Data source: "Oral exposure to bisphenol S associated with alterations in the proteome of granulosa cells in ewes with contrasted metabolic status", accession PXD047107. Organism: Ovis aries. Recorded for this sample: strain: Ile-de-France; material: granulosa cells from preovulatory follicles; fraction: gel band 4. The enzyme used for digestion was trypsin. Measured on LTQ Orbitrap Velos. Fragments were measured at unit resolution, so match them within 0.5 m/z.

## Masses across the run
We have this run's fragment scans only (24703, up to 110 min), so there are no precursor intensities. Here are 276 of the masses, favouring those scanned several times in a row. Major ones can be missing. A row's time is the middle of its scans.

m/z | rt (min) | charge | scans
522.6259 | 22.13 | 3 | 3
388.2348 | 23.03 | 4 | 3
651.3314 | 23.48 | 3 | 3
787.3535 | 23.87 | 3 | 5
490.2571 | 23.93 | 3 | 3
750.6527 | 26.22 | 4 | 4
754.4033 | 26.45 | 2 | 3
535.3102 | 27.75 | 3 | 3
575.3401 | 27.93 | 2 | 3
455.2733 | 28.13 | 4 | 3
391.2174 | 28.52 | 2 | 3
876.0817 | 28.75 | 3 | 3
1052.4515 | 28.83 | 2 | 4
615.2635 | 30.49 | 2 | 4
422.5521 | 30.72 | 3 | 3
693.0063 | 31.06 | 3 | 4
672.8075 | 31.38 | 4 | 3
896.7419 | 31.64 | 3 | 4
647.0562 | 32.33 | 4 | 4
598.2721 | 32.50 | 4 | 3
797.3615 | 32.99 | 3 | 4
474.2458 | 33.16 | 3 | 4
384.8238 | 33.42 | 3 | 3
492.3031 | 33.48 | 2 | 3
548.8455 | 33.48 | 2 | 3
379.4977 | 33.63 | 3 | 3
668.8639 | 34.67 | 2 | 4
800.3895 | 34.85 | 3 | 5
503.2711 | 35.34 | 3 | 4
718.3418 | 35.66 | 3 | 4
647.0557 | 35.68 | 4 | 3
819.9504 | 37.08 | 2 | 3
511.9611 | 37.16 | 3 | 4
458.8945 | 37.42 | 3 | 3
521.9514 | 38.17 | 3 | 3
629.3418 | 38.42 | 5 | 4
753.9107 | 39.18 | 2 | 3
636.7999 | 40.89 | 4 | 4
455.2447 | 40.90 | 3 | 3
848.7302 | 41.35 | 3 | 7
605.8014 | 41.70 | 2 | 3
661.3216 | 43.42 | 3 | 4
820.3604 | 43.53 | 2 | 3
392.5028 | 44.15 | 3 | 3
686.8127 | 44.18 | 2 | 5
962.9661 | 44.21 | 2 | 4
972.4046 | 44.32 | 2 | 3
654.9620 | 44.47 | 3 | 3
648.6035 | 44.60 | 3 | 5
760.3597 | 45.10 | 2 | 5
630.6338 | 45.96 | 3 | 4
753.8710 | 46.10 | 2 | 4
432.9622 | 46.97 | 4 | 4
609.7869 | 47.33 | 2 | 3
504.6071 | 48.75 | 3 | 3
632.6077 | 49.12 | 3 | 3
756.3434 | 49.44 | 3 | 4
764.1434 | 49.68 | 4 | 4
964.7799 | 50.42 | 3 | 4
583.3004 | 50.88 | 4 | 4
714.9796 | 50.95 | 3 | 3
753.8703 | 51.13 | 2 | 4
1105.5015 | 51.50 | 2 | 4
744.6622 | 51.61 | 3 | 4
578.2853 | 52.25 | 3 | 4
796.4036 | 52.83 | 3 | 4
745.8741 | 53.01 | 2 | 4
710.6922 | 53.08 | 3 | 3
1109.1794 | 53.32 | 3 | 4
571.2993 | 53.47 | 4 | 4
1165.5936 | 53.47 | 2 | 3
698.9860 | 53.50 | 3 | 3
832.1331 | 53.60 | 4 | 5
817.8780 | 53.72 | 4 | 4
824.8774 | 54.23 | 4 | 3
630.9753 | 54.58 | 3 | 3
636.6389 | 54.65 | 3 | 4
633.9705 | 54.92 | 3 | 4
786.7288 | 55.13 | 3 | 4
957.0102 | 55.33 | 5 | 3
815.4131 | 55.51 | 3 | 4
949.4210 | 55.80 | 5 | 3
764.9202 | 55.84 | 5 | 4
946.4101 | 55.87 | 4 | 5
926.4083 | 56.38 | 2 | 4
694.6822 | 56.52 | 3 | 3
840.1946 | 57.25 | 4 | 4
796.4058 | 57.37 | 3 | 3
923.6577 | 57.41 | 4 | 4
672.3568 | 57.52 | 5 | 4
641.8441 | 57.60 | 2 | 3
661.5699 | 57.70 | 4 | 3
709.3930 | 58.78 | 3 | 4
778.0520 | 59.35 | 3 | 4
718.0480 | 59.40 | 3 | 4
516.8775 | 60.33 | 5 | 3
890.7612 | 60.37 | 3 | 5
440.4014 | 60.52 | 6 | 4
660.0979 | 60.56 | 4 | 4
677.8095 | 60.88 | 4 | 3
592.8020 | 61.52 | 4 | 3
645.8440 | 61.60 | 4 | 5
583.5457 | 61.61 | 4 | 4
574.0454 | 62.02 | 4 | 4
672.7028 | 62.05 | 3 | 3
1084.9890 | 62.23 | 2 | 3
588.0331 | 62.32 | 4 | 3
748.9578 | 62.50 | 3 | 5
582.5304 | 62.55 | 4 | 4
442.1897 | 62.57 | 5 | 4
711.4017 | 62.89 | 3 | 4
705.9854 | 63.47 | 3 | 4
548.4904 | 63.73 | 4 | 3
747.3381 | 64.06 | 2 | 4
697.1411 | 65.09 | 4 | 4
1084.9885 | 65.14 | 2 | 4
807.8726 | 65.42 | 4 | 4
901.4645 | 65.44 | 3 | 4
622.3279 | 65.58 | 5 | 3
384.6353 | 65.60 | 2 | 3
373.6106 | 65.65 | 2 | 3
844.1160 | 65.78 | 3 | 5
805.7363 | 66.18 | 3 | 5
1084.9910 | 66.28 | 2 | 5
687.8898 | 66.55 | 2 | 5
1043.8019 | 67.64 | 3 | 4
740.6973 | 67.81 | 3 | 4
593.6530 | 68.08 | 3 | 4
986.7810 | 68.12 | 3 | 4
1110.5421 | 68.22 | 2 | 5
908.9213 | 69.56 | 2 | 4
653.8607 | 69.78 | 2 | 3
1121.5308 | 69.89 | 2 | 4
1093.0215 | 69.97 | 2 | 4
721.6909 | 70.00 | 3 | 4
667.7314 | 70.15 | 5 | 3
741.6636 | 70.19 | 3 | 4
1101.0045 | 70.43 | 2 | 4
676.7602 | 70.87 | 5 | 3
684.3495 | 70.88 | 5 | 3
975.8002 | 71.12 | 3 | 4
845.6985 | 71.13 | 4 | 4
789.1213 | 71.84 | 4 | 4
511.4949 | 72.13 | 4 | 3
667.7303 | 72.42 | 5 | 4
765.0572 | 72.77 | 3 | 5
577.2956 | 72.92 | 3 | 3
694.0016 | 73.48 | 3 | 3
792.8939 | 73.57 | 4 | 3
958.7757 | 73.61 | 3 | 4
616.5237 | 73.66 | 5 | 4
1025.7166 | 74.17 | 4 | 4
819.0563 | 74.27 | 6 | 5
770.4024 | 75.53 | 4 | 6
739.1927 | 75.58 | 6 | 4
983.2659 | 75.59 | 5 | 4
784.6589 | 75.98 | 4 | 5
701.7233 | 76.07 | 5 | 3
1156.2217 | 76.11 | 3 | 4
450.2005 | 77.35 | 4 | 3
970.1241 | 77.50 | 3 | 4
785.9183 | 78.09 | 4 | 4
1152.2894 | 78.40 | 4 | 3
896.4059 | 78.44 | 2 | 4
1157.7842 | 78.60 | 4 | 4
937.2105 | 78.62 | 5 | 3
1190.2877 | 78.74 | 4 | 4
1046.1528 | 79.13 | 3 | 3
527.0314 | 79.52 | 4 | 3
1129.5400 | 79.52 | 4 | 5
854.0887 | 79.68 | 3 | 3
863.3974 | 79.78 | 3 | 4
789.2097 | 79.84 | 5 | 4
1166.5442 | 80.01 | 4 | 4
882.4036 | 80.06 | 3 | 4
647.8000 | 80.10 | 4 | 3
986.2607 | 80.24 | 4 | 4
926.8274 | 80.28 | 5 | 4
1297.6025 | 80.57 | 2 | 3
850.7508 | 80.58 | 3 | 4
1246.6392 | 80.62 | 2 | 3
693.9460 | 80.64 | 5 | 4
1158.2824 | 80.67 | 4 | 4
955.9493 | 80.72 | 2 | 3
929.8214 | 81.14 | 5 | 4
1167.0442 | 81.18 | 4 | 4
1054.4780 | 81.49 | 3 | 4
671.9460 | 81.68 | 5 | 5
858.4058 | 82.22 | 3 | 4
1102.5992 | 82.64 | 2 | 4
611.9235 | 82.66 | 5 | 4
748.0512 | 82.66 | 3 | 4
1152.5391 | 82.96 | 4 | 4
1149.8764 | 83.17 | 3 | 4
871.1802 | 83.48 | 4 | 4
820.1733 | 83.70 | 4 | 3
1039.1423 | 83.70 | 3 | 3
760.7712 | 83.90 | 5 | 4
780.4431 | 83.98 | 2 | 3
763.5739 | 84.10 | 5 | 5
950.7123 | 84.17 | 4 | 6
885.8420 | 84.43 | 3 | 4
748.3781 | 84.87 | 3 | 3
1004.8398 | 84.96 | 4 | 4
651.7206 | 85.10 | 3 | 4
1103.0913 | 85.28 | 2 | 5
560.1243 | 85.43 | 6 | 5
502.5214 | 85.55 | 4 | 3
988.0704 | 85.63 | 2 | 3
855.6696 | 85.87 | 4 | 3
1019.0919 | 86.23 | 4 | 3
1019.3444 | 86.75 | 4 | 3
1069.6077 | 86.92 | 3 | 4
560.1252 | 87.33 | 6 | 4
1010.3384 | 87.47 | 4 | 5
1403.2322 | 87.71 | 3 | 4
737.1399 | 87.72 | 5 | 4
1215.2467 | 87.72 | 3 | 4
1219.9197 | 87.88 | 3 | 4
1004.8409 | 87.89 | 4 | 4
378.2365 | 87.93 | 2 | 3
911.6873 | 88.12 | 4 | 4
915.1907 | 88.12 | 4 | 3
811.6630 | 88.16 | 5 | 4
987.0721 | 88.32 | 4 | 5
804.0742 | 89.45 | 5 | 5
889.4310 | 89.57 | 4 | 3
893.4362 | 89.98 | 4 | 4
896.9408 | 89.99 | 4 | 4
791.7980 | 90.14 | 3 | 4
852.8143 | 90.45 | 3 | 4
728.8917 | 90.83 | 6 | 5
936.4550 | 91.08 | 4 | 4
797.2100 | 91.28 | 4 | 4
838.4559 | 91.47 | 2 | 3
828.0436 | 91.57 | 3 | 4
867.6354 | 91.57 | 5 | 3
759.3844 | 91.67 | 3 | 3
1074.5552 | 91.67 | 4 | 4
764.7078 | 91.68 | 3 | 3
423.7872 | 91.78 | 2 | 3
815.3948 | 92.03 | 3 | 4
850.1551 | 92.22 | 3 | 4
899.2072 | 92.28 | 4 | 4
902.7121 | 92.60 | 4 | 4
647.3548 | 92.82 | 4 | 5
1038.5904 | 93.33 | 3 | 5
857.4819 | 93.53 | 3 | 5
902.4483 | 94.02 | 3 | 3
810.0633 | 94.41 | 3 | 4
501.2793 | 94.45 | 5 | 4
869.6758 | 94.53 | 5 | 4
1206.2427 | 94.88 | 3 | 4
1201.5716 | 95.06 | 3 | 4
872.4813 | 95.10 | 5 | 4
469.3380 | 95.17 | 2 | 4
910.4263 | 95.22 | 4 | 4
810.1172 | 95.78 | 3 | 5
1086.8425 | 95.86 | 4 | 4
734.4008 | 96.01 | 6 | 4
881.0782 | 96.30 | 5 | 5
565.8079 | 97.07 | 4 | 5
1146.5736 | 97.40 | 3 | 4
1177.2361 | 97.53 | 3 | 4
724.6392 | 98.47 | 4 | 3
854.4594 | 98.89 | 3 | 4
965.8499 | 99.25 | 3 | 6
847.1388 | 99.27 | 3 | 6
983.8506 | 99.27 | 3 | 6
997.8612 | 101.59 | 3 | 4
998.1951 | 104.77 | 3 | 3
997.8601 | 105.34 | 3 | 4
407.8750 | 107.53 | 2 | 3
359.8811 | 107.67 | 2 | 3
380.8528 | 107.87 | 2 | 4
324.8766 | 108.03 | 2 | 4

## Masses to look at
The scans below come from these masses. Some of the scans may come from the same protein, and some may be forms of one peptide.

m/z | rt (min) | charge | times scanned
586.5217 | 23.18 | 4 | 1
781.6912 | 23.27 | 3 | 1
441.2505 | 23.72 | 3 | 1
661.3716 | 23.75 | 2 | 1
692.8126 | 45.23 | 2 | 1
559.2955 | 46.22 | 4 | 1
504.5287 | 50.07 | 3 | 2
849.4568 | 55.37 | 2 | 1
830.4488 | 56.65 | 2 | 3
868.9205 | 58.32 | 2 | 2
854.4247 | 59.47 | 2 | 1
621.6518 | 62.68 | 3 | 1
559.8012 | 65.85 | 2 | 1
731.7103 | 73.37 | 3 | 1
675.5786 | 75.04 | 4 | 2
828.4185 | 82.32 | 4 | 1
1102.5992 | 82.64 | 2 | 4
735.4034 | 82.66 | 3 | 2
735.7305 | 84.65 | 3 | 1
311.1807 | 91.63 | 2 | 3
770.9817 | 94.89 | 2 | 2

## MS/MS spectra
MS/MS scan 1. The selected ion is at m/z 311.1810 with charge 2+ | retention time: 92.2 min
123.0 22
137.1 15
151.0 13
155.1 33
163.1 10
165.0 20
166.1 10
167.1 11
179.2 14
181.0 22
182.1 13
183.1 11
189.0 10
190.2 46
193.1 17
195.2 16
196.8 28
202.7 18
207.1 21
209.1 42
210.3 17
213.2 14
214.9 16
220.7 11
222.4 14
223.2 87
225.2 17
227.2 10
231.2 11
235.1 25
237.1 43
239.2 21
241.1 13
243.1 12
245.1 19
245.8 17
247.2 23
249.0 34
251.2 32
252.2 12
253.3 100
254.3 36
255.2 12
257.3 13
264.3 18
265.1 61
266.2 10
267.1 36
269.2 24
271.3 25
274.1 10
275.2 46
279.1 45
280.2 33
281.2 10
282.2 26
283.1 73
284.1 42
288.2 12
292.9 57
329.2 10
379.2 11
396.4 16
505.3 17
Putative peptide: no confident match

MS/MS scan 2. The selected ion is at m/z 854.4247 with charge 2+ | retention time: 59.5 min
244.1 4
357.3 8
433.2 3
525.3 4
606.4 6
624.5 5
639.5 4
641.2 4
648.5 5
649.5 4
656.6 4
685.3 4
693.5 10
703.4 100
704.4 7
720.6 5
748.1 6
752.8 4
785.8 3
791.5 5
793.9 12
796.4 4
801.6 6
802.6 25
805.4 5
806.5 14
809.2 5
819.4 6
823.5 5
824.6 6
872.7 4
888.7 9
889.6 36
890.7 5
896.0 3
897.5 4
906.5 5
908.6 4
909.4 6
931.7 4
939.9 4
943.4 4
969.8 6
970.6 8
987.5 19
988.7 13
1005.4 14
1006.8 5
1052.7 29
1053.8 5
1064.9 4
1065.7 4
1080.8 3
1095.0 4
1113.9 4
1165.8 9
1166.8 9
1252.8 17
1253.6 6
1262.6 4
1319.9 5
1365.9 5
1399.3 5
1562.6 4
Putative peptide: VNELSLYSVPEDQSK - 99%
Peak identities:
y5: 606.4
y6: 703.4
y7: 802.6
y8: 889.6
y9: 1052.7
y10: 1165.8
y11: 1252.8
y12: 1365.9
y13++: 748.1
b6: 656.6
b8: 906.5
b5-H2O: 525.3
b6-NH3: 639.5
b7-H2O: 801.6
b8-H2O: 888.7
b9-H2O: 987.5
y6 iso1: 704.4
y8 iso1: 890.7
y9 iso1: 1053.8
y11 iso1: 1253.6

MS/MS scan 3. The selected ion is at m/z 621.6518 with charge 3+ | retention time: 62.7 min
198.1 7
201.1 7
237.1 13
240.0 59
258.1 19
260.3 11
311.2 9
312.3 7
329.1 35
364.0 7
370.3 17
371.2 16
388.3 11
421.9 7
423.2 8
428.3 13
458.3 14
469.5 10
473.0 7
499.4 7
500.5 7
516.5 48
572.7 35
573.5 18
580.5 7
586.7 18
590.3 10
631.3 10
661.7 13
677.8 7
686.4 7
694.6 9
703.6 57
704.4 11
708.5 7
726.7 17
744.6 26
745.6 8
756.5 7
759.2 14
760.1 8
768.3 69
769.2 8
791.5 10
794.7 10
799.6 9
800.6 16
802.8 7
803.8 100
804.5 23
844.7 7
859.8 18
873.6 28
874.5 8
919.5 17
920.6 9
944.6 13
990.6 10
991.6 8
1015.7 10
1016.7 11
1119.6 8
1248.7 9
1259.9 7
Putative peptide: (ac)-SQAEFDKAAEEVKQLK - 99%
Peak identities:
y2: 260.3
y3: 388.3
y4: 516.5
y6: 744.6
y7: 873.6
y8: 944.6
y8++: 473.0
y9: 1015.7
y10++: 572.7
y12++: 703.6
y12+++: 469.5
y13++: 768.3
y14++: 803.8
b2: 258.1
b3: 329.1
b4: 458.3
b8: 919.5
b9: 990.6
b10: 1119.6
b11: 1248.7
y3-H2O: 370.3
y12-H2O++: 694.6
y14-H2O++: 794.7
b3-H2O: 311.2
y6 iso1: 745.6
y7 iso1: 874.5
b8 iso1: 920.6
b9 iso1: 991.6

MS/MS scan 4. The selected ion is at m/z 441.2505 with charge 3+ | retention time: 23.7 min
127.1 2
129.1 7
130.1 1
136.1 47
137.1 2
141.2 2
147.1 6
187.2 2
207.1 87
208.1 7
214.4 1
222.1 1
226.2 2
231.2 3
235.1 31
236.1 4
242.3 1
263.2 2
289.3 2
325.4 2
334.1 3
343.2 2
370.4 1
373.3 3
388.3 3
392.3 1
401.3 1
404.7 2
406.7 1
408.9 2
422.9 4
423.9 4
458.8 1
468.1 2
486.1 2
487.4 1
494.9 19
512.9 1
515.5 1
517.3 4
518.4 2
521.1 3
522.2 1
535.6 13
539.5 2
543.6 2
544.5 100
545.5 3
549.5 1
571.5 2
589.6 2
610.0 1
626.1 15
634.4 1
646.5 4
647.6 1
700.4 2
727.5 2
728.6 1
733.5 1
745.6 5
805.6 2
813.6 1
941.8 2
Putative peptide: AYVDKVEELKK - 99%
Peak identities:
y1: 147.1
y3: 388.3
y4: 517.3
y5: 646.5
y6: 745.6
y6++: 373.3
y8++: 494.9
y9++: 544.5
y10++: 626.1
b2: 235.1
b3: 334.1
y1-H2O: 129.1
a2: 207.1
y9-H2O++ or y9-NH3++: 535.6
Imm-Y: 136.1
y5 iso1: 647.6

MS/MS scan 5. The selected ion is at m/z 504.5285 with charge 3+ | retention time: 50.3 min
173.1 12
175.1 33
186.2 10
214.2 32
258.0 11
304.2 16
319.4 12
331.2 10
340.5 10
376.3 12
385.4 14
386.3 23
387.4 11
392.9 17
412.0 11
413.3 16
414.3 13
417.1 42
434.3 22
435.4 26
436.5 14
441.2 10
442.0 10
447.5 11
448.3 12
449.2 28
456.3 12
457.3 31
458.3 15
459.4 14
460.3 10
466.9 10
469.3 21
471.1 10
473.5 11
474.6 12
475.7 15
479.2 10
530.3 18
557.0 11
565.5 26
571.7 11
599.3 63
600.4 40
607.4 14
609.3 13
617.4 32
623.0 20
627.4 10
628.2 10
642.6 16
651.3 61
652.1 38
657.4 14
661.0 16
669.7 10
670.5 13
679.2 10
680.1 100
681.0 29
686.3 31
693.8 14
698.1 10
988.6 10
Putative peptide: unknown

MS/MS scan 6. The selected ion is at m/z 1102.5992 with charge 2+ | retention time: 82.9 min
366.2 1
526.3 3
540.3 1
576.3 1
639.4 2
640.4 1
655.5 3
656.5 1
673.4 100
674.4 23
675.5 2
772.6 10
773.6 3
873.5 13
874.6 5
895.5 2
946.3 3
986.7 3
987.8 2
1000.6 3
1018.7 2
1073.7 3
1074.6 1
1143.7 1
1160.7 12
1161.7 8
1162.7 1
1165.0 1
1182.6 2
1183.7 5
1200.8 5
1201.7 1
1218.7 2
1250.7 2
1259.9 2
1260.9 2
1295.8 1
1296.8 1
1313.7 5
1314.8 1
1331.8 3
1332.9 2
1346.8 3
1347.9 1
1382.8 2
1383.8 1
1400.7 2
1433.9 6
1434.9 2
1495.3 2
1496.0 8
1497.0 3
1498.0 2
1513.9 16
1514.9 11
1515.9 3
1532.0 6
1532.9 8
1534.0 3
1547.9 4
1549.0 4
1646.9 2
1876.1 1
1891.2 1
Putative peptide: ISLPFVNSSVSSLTVPSSNIR - 99%
Peak identities:
y6: 673.4
y7: 772.6
y8: 873.5
y9: 986.7
y10: 1073.7
y11: 1160.7
y13: 1346.8
y14: 1433.9
y15: 1547.9
y18++: 946.3
b13: 1331.8
b15: 1532.0
y6-H2O: 655.5
b12-H2O: 1200.8
b13-H2O: 1313.7
b15-H2O: 1513.9
y6 iso1: 674.4
y7 iso1: 773.6
y8 iso1: 874.6
y9 iso1: 987.8
y10 iso1: 1074.6
y11 iso1: 1161.7
b13 iso1: 1332.9
y13 iso1: 1347.9
y14 iso1: 1434.9
y15 iso1: 1549.0

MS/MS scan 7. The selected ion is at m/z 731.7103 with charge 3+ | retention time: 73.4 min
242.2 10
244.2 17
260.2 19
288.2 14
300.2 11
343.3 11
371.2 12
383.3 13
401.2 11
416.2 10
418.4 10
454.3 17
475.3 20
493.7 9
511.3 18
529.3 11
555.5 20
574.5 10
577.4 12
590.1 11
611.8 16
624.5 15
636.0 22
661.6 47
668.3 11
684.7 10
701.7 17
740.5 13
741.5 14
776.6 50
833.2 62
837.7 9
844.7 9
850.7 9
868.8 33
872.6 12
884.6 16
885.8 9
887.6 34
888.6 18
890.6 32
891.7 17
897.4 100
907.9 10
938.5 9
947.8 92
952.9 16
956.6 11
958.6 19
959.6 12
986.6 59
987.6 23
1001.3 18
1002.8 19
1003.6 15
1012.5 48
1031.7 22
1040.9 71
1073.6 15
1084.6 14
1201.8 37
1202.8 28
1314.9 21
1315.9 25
Putative peptide: IGETGALMVVIGEC(cam)TYRPAR - 99%
Peak identities:
y3: 343.3
y9++: 555.5
y10++: 611.8
y11++: 661.6
y13++: 776.6
y14++: 833.2
y15++: 868.8
y16++: 897.4
y17++: 947.8
y18++: 1012.5
y19++: 1040.9
b3: 300.2
b4: 401.2
b6: 529.3
b9: 872.6
b11: 1084.6
b13++: 636.0
b4-H2O: 383.3
b6-H2O: 511.3

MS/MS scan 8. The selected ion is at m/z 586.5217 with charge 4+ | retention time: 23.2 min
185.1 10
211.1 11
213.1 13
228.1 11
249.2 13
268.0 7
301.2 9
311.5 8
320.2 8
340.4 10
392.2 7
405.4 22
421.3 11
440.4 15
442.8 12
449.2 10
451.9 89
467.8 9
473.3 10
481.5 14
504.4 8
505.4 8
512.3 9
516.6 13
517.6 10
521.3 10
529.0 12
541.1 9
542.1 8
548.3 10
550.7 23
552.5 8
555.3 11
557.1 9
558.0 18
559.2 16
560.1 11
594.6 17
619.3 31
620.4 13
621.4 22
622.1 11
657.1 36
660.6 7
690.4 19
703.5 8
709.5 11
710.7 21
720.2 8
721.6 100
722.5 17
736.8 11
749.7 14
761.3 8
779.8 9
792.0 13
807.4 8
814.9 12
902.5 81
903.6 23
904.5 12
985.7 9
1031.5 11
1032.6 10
Putative peptide: APEHGHGVEGGNVAEPDADVTER - 90%
Peak identities:
y3: 405.4
y4: 504.4
y5: 619.3
y6: 690.4
y8: 902.5
y8++: 451.9
y9: 1031.5
y15++: 779.8
b13++: 621.4
b14++: 657.1
b15++: 721.6
y5 iso1: 620.4
y8 iso1: 903.6

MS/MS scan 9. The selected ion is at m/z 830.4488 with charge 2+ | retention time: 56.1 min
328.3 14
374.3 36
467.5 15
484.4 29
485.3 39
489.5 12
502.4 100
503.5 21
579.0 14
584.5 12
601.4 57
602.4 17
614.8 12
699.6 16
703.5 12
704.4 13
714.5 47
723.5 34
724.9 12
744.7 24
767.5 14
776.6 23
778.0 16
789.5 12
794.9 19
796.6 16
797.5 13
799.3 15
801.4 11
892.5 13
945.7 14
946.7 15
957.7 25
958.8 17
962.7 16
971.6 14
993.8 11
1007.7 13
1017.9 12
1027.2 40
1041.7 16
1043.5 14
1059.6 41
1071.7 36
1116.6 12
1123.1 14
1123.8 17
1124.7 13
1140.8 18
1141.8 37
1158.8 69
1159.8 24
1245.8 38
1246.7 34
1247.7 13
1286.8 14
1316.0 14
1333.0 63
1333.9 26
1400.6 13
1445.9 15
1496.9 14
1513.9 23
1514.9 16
Putative peptide: TIISSSNENLVQNLK - 99%
Peak identities:
y3: 374.3
y5: 601.4
y6: 714.5
y8: 957.7
y9: 1071.7
y10: 1158.8
y11: 1245.8
y12: 1333.0
y13: 1445.9
y13++: 723.5
b3: 328.3
b7: 703.5
b9: 946.7
b10: 1059.6
b12: 1286.8
b14: 1513.9
y5-NH3: 584.5
b14-NH3: 1496.9
b5-H2O or y4-H2O: 484.4
y4 or b5: 502.4
y5 iso1: 602.4
y8 iso1: 958.8
y10 iso1: 1159.8
y11 iso1: 1246.7
y12 iso1: 1333.9
b14 iso1: 1514.9

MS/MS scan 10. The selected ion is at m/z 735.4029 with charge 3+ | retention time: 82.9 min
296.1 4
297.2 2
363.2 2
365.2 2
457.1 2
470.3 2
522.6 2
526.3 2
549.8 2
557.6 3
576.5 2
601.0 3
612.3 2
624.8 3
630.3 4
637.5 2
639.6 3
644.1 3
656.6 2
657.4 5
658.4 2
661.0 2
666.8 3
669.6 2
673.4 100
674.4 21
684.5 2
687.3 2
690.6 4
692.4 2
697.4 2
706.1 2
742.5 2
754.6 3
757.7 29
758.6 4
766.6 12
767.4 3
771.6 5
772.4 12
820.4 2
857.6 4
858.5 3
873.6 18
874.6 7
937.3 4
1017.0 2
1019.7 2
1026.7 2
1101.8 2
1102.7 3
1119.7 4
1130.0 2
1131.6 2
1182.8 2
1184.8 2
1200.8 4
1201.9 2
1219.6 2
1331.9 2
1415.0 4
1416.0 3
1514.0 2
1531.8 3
The same neutral mass as scan 6, in a different charge state and at about the same time. Shared peaks include that scan's b15, y6, y7 and y8.
Putative peptide: ISLPFVNSSVSSLTVPSSNIR - 90%
Peak identities:
y6: 673.4
y7: 772.4
y8: 873.6
y12++: 630.3
b6: 657.4
b7: 771.6
b11: 1131.6
b15: 1531.8
b15++: 766.6
b12-H2O++: 601.0
b15-H2O++: 757.7
b6 iso1: 658.4
y6 iso1: 674.4
y8 iso1: 874.6

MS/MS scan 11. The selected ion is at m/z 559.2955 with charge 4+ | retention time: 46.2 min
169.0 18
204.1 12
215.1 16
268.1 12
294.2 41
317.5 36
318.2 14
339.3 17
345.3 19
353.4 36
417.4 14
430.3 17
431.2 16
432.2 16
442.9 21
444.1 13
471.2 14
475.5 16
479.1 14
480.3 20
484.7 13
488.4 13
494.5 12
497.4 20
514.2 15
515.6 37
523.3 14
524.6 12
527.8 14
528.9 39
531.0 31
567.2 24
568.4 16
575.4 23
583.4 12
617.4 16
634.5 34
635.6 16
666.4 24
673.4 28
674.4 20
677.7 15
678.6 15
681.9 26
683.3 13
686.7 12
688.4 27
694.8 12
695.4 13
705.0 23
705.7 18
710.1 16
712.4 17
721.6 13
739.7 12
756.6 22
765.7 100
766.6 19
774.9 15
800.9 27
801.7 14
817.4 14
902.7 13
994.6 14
Putative peptide: PAVTQHAPYFKGTAVVSGEFK - 99%
Peak identities:
y2: 294.2
y4: 480.3
y5: 567.2
y6: 666.4
y10: 994.6
y15++: 800.9
b2: 169.0
b3: 268.1
b5: 497.4
b6: 634.5
b6++: 317.5
b7++: 353.4
b7-NH3: 688.4
y14++ or y7: 765.7

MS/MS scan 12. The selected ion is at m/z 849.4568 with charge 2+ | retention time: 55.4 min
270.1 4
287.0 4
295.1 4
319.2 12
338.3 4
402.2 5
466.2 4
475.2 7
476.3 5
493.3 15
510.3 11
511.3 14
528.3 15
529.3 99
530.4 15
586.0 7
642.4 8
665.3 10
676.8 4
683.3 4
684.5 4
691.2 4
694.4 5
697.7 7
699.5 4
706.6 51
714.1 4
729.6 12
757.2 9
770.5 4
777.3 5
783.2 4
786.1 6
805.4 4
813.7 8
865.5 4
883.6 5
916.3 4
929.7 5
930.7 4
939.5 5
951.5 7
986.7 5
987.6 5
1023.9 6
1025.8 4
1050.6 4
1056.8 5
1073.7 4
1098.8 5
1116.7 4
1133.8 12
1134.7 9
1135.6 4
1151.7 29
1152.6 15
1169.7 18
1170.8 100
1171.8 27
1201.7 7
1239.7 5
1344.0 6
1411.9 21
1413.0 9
Putative peptide: QGTPGSPSGSLSIPITAK - 99%
Peak identities:
y3: 319.2
y5: 529.3
y6: 642.4
y7: 729.6
y9: 929.7
y10: 986.7
y11: 1073.7
y12: 1170.8
y12++: 586.0
y15: 1411.9
y15++: 706.6
y16++: 757.2
b3: 287.0
b6: 528.3
b13: 1169.7
y13-H2O: 1239.7
b3-NH3: 270.1
b6-H2O: 510.3
b6-NH3: 511.3
b8-H2O: 694.4
b11-H2O: 951.5
b13-H2O: 1151.7
a8: 684.5
y5 iso1: 530.4
y12 iso1: 1171.8
y15 iso1: 1413.0

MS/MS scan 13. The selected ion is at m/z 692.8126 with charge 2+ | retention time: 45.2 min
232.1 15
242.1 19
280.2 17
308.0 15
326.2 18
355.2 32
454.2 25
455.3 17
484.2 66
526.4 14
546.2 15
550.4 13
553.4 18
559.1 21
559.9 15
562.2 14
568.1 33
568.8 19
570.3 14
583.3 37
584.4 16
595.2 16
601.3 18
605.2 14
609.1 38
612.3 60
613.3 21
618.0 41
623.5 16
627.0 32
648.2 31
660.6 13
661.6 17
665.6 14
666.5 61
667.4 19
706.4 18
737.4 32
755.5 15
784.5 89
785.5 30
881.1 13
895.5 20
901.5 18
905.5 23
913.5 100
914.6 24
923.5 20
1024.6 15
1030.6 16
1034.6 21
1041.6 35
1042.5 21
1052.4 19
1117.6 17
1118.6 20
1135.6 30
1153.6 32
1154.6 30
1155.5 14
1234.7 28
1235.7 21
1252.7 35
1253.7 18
Putative peptide: ETLQETAQETVN and a sodium ion in place of a proton (+21.982 Da), position not fixed by the fragments - 90%
Peak identities:
y4: 484.2
y5: 612.3
y7: 784.5
y8: 913.5
y9: 1041.6
y10: 1154.6
b5: 601.3
b8: 901.5
b9: 1052.4
b10: 1153.6
b11: 1252.7
y8-H2O: 895.5
b3-H2O: 326.2
b5-H2O: 583.3
b7-H2O: 755.5
b9-H2O: 1034.6
b10-H2O: 1135.6
b11-H2O: 1234.7
y9-NH3 or a9: 1024.6
y5 iso1: 613.3
y7 iso1: 785.5
y8 iso1: 914.6
y9 iso1: 1042.5
y10 iso1: 1155.5
b11 iso1: 1253.7

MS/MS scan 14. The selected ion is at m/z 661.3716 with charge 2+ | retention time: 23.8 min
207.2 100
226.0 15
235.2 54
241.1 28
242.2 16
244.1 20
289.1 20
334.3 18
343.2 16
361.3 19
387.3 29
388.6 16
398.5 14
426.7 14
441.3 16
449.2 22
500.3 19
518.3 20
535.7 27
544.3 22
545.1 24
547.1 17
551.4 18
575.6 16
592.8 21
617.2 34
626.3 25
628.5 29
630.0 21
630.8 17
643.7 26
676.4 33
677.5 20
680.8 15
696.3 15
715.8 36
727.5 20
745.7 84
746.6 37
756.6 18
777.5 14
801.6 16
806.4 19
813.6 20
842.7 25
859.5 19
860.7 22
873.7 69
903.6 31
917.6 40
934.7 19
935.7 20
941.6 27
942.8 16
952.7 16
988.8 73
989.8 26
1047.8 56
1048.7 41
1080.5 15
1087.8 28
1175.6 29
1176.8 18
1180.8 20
Same neutral mass as scan 4, at another charge and at about the same time. Shared peaks include that scan's b2, b3, y3 and y6.
Putative peptide: AYVDKVEELKK - 99%
Peak identities:
y3: 388.6
y6: 745.7
y7: 873.7
y8: 988.8
y9: 1087.8
b2: 235.2
b3: 334.3
b4: 449.2
b6: 676.4
b8: 934.7
b9: 1047.8
b10: 1175.6
y4-NH3: 500.3
y5-H2O: 628.5
y6-H2O: 727.5
b8-NH3: 917.6
a2: 207.2
y6 iso1: 746.6
y8 iso1: 989.8
b9 iso1: 1048.7
b10 iso1: 1176.8

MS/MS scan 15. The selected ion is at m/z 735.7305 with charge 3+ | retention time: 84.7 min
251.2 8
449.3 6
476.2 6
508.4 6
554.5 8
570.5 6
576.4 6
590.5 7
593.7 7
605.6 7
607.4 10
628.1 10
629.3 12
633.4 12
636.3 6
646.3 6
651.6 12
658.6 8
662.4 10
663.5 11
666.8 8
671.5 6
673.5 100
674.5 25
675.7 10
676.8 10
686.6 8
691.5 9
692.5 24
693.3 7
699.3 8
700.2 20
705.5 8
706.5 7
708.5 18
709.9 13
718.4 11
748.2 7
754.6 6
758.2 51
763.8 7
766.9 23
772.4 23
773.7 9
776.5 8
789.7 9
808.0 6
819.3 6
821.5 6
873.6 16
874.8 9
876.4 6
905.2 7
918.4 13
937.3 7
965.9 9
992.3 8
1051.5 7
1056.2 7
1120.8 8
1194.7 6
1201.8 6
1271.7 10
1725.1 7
Putative peptide: ISLPFVN(deam)SSVSSLTVPSSNIR - 35%
Peak identities:
y5: 576.4
y6: 673.5
y8: 873.6
b13++: 666.8
b15++: 766.9
b12-H2O: 1201.8
b15-H2O++: 758.2
b14-H2O++ or y14-H2O++: 708.5
y7 or b7: 772.4
y6 iso1: 674.5
y8 iso1: 874.8

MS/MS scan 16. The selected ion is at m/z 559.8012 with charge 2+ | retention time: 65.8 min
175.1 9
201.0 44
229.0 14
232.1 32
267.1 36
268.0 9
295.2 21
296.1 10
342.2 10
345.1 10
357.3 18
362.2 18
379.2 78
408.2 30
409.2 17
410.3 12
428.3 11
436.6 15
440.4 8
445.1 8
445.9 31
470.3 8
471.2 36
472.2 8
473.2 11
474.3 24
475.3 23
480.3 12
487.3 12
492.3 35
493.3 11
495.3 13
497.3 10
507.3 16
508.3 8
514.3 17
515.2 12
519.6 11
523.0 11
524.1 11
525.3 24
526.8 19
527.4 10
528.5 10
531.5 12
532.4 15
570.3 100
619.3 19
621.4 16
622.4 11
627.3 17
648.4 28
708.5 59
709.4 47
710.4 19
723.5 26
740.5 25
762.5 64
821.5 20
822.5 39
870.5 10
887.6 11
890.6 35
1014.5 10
Putative peptide: DIQNVGLFGR - 99%
Peak identities:
y1: 175.1
y2: 232.1
y3: 379.2
y4: 492.3
y6: 648.4
y7: 762.5
y8: 890.6
y8++: 445.9
b2: 229.0
b3: 357.3
b4: 471.2
b5: 570.3
b6: 627.3
b7: 740.5
b8: 887.6
y3-NH3: 362.2
y4-H2O: 474.3
b8-NH3: 870.5
a2: 201.0
b4 iso1: 472.2
y4 iso1: 493.3

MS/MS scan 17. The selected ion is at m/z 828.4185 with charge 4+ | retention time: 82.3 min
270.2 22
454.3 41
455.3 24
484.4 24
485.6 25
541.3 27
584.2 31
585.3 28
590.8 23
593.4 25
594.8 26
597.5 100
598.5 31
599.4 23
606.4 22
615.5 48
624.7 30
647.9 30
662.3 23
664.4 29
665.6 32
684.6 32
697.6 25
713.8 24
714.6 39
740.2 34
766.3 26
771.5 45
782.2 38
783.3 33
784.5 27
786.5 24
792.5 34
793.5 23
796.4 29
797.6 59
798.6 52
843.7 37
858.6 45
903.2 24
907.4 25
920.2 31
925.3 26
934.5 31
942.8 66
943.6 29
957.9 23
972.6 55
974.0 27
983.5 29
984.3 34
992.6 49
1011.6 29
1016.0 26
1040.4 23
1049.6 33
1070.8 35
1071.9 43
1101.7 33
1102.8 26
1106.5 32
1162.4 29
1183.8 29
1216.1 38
Putative peptide: IRTIISSSNENLVQNLKETLQETAQETVN + a potassium ion in place of a proton (+37.956 Da) (site open) - 40%
Peak identities:
y16++: 942.8
b2: 270.2
b4: 484.4
b5: 597.5
b6: 684.6
b7: 771.5
b8: 858.6
b9: 972.6
b10: 1101.7
y9-NH3: 1040.4
b18-H2O++: 1011.6
b13++ or b19+++: 714.6
b5 iso1: 598.5
b10 iso1: 1102.8

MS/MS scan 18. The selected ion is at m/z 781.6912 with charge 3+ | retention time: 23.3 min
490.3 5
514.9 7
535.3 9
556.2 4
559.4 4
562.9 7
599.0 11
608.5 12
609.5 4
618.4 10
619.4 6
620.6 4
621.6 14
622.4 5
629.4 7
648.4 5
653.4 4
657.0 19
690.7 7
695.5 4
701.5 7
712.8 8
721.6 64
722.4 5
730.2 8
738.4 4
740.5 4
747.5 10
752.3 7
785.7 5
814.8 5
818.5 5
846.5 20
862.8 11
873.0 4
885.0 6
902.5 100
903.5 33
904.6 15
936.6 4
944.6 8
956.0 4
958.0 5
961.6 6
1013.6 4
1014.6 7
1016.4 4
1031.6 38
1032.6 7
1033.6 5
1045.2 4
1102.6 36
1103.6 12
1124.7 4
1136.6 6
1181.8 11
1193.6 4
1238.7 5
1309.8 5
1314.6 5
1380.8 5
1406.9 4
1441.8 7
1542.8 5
Same neutral mass as scan 8, at another charge and at about the same time. The peaks in common include scan 8's b13++, b14++, b15++, y8 and y9.
Putative peptide: APEHGHGVEGGNVAEPDADVTER - 90%
Peak identities:
y8: 902.5
y9: 1031.6
y10: 1102.6
y18+++: 618.4
y22++: 1136.6
b6: 629.4
b11++: 514.9
b13++: 621.6
b14++: 657.0
b15: 1441.8
b15++: 721.6
b18++: 862.8
y9-H2O: 1013.6
y8 iso1: 903.5
y9 iso1: 1032.6
y10 iso1: 1103.6

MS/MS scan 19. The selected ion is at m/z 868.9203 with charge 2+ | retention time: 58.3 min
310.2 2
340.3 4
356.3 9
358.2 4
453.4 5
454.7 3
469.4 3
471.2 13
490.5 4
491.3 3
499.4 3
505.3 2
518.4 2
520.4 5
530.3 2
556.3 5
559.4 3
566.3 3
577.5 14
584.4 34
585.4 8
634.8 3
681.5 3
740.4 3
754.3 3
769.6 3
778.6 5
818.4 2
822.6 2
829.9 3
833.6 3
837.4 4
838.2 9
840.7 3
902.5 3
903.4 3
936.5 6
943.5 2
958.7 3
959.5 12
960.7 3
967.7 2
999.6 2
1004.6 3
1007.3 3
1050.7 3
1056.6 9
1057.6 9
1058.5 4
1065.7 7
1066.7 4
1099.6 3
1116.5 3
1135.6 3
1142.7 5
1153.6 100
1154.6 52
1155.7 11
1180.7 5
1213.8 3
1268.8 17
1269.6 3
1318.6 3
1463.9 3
Putative peptide: LLELDPPPEQDAEDR - 99%
Peak identities:
y8: 959.5
y9: 1056.6
y10: 1153.6
y10++: 577.5
y11: 1268.8
b3: 356.3
b4: 469.4
b5: 584.4
b6: 681.5
b7: 778.6
b9: 1004.6
y8-H2O++: 471.2
y10-H2O: 1135.6
b5 iso1: 585.4
y8 iso1: 960.7
y10 iso1: 1154.6
y11 iso1: 1269.6

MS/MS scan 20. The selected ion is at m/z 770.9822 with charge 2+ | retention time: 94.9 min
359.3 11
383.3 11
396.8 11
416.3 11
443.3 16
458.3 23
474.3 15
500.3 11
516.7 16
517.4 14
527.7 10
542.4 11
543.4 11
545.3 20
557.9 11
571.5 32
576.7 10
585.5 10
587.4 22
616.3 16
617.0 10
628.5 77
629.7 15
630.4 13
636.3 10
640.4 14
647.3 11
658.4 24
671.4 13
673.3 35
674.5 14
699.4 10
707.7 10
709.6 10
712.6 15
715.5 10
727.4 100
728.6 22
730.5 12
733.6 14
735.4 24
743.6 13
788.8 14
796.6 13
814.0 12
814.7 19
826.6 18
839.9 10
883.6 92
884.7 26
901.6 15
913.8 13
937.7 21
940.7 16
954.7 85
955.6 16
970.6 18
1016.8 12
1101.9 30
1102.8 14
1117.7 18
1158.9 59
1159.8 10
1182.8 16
Putative peptide: LGVIGFAGVVGLVLAR - 99%
Peak identities:
y3: 359.3
y4: 458.3
y5: 571.5
y6: 628.5
y7: 727.4
y8: 826.6
y9: 883.6
y10: 954.7
y11: 1101.9
y12: 1158.9
b4: 383.3
b6: 587.4
b7: 658.4
b8: 715.5
b9: 814.7
b10: 913.8
b11: 970.6
b13: 1182.8
b7-H2O: 640.4
b9-H2O: 796.6
a7: 630.4
y7 iso1: 728.6
y9 iso1: 884.7
y10 iso1: 955.6
y11 iso1: 1102.8
y12 iso1: 1159.8

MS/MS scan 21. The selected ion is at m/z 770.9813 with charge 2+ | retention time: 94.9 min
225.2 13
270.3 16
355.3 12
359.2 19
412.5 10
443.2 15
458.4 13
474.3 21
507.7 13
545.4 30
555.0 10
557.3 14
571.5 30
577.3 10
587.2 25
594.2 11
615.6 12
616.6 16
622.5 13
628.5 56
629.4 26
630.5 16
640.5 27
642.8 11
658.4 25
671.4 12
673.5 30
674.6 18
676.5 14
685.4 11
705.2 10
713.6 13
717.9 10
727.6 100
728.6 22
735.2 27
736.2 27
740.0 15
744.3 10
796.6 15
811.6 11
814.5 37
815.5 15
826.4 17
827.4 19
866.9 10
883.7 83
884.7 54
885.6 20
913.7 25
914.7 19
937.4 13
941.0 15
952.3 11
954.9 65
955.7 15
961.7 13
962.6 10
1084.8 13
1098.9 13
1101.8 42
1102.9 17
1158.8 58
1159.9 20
Same precursor as scan 20 and at about the same time. Shared peaks include that scan's y4, y5, y6, y7, y9, y10, y11 and y12.
Putative peptide: LGVIGFAGVVGLVLAR - 99%
Peak identities:
y3: 359.2
y4: 458.4
y5: 571.5
y6: 628.5
y7: 727.6
y9: 883.7
y10: 954.9
y11: 1101.8
y12: 1158.8
b3: 270.3
b7: 658.4
b9: 814.5
b10: 913.7
b7-H2O: 640.5
b9-H2O: 796.6
a4: 355.3
a5: 412.5
y6 iso1: 629.4
y7 iso1: 728.6
b9 iso1: 815.5
y9 iso1: 884.7
y10 iso1: 955.7
y11 iso1: 1102.9
y12 iso1: 1159.9

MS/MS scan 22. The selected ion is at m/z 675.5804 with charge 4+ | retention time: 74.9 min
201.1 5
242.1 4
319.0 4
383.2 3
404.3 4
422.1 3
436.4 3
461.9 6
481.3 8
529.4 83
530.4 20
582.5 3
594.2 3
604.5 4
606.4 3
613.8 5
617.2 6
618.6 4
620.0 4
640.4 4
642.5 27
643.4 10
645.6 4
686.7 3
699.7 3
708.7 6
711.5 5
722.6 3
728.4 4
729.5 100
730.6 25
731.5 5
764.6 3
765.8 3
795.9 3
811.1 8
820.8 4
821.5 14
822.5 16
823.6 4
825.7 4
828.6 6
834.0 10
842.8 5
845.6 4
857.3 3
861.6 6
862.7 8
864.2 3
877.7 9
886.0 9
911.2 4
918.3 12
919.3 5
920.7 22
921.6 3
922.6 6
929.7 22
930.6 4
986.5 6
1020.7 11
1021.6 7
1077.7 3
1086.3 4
Putative peptide: ISSIEAQLSELRSEM(ox)EAQNQEYK - 90%
Peak identities:
y13++: 821.5
y14++: 886.0
y21+++: 834.0
b2: 201.1
b7: 729.5
y15-H2O++: 920.7
b7-H2O: 711.5
b9 or y15++: 929.7
b7 iso1: 730.6

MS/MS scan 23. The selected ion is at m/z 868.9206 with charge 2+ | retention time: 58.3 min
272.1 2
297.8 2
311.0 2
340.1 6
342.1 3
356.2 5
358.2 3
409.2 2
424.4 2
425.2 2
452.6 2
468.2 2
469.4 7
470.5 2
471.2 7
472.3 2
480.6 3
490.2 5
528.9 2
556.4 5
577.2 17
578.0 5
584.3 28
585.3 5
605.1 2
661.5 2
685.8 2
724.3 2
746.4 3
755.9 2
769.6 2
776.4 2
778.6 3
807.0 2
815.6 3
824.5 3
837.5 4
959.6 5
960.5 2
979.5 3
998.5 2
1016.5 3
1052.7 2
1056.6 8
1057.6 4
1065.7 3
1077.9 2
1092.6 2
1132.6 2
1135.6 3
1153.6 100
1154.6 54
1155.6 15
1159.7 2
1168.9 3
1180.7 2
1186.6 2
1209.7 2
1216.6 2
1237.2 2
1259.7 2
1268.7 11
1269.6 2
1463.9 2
The same precursor as scan 19 and at about the same time. Shared peaks include that scan's b4, b5, b7, y8, y9, y10, y10++ and y11.
Putative peptide: LLELDPPPEQDAEDR - 99%
Peak identities:
y4: 490.2
y8: 959.6
y8++: 480.6
y9: 1056.6
y9++: 528.9
y10: 1153.6
y10++: 577.2
y11: 1268.7
b3: 356.2
b4: 469.4
b5: 584.3
b7: 778.6
y10-H2O: 1135.6
a5: 556.4
b4 iso1: 470.5
b5 iso1: 585.3
y8 iso1: 960.5
y9 iso1: 1057.6
y10 iso1: 1154.6
y11 iso1: 1269.6

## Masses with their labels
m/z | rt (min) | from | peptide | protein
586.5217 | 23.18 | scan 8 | APEHGHGVEGGNVAEPDADVTER | HPX
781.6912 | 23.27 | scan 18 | APEHGHGVEGGNVAEPDADVTER | HPX
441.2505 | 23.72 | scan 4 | AYVDKVEELKK | Acyl-CoA-binding protein (A0A6P3E1H6)
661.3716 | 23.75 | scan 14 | AYVDKVEELKK | Acyl-CoA-binding protein (A0A6P3E1H6)
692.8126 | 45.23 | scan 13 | ETLQETAQETVN and a sodium ion in place of a proton (+21.982 Da), position not fixed by the fragments | Uncharacterized protein (A0AC11D390)
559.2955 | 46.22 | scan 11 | PAVTQHAPYFKGTAVVSGEFK | Thioredoxin-dependent peroxide reductase, mitochondrial (A0A835ZWC3)
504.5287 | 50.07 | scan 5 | unknown | -
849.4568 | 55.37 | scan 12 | QGTPGSPSGSLSIPITAK | Uncharacterized protein (A0AC11D390)
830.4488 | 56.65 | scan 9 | TIISSSNENLVQNLK | Uncharacterized protein (A0AC11D390)
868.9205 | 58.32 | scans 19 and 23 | LLELDPPPEQDAEDR | Map-34
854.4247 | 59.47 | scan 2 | VNELSLYSVPEDQSK | APOO
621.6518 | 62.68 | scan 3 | (ac)-SQAEFDKAAEEVKQLK | Acyl-CoA-binding protein (A0A6P3E1H6)
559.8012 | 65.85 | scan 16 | DIQNVGLFGR | Map-34
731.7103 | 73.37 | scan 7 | IGETGALMVVIGEC(cam)TYRPAR | Uncharacterized protein (A0AC11D390)
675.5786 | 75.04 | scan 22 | ISSIEAQLSELRSEM(ox)EAQNQEYK | KRT15 (or a close relative)
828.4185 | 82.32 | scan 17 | IRTIISSSNENLVQNLKETLQETAQETVN with a potassium ion in place of a proton (+37.956 Da) (unlocalised) (only a guess) | Uncharacterized protein (A0AC11D390), if the peptide is right
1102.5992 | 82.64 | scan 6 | ISLPFVNSSVSSLTVPSSNIR | Uncharacterized protein (A0AC11D390)
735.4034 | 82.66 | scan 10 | ISLPFVNSSVSSLTVPSSNIR | Uncharacterized protein (A0AC11D390)
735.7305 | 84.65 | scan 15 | ISLPFVN(deam)SSVSSLTVPSSNIR (only a guess) | Uncharacterized protein (A0AC11D390), if the peptide is right
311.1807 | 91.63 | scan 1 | unknown | -
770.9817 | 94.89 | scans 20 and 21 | LGVIGFAGVVGLVLAR | APOO

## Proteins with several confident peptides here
- Scans 2, 20 and 21: 2 peptides of Apolipoprotein O (APOO, A0AC11EHK5). These scans cover residues 37-51 and 114-129 of its 274 residues.
- Scans 3, 4 and 14: 2 peptides of Acyl-CoA-binding protein (JEQ12_009677, A0A6P3E1H6). These scans cover residues 2-17 and 73-83 of its 87 residues.
- Scans 6, 7, 9, 10, 12 and 13: 5 peptides of Uncharacterized protein (LOC114117619, A0AC11D390). These scans cover residues 192-209, 237-277 and 302-328 of its 328 residues. Scans 15 and 17 may belong here too.
- Scans 16, 19 and 23: 2 peptides of Myeloid antimicrobial peptide (Map-34, P79360). These scans cover residues 57-71 and 127-136 of its 165 residues.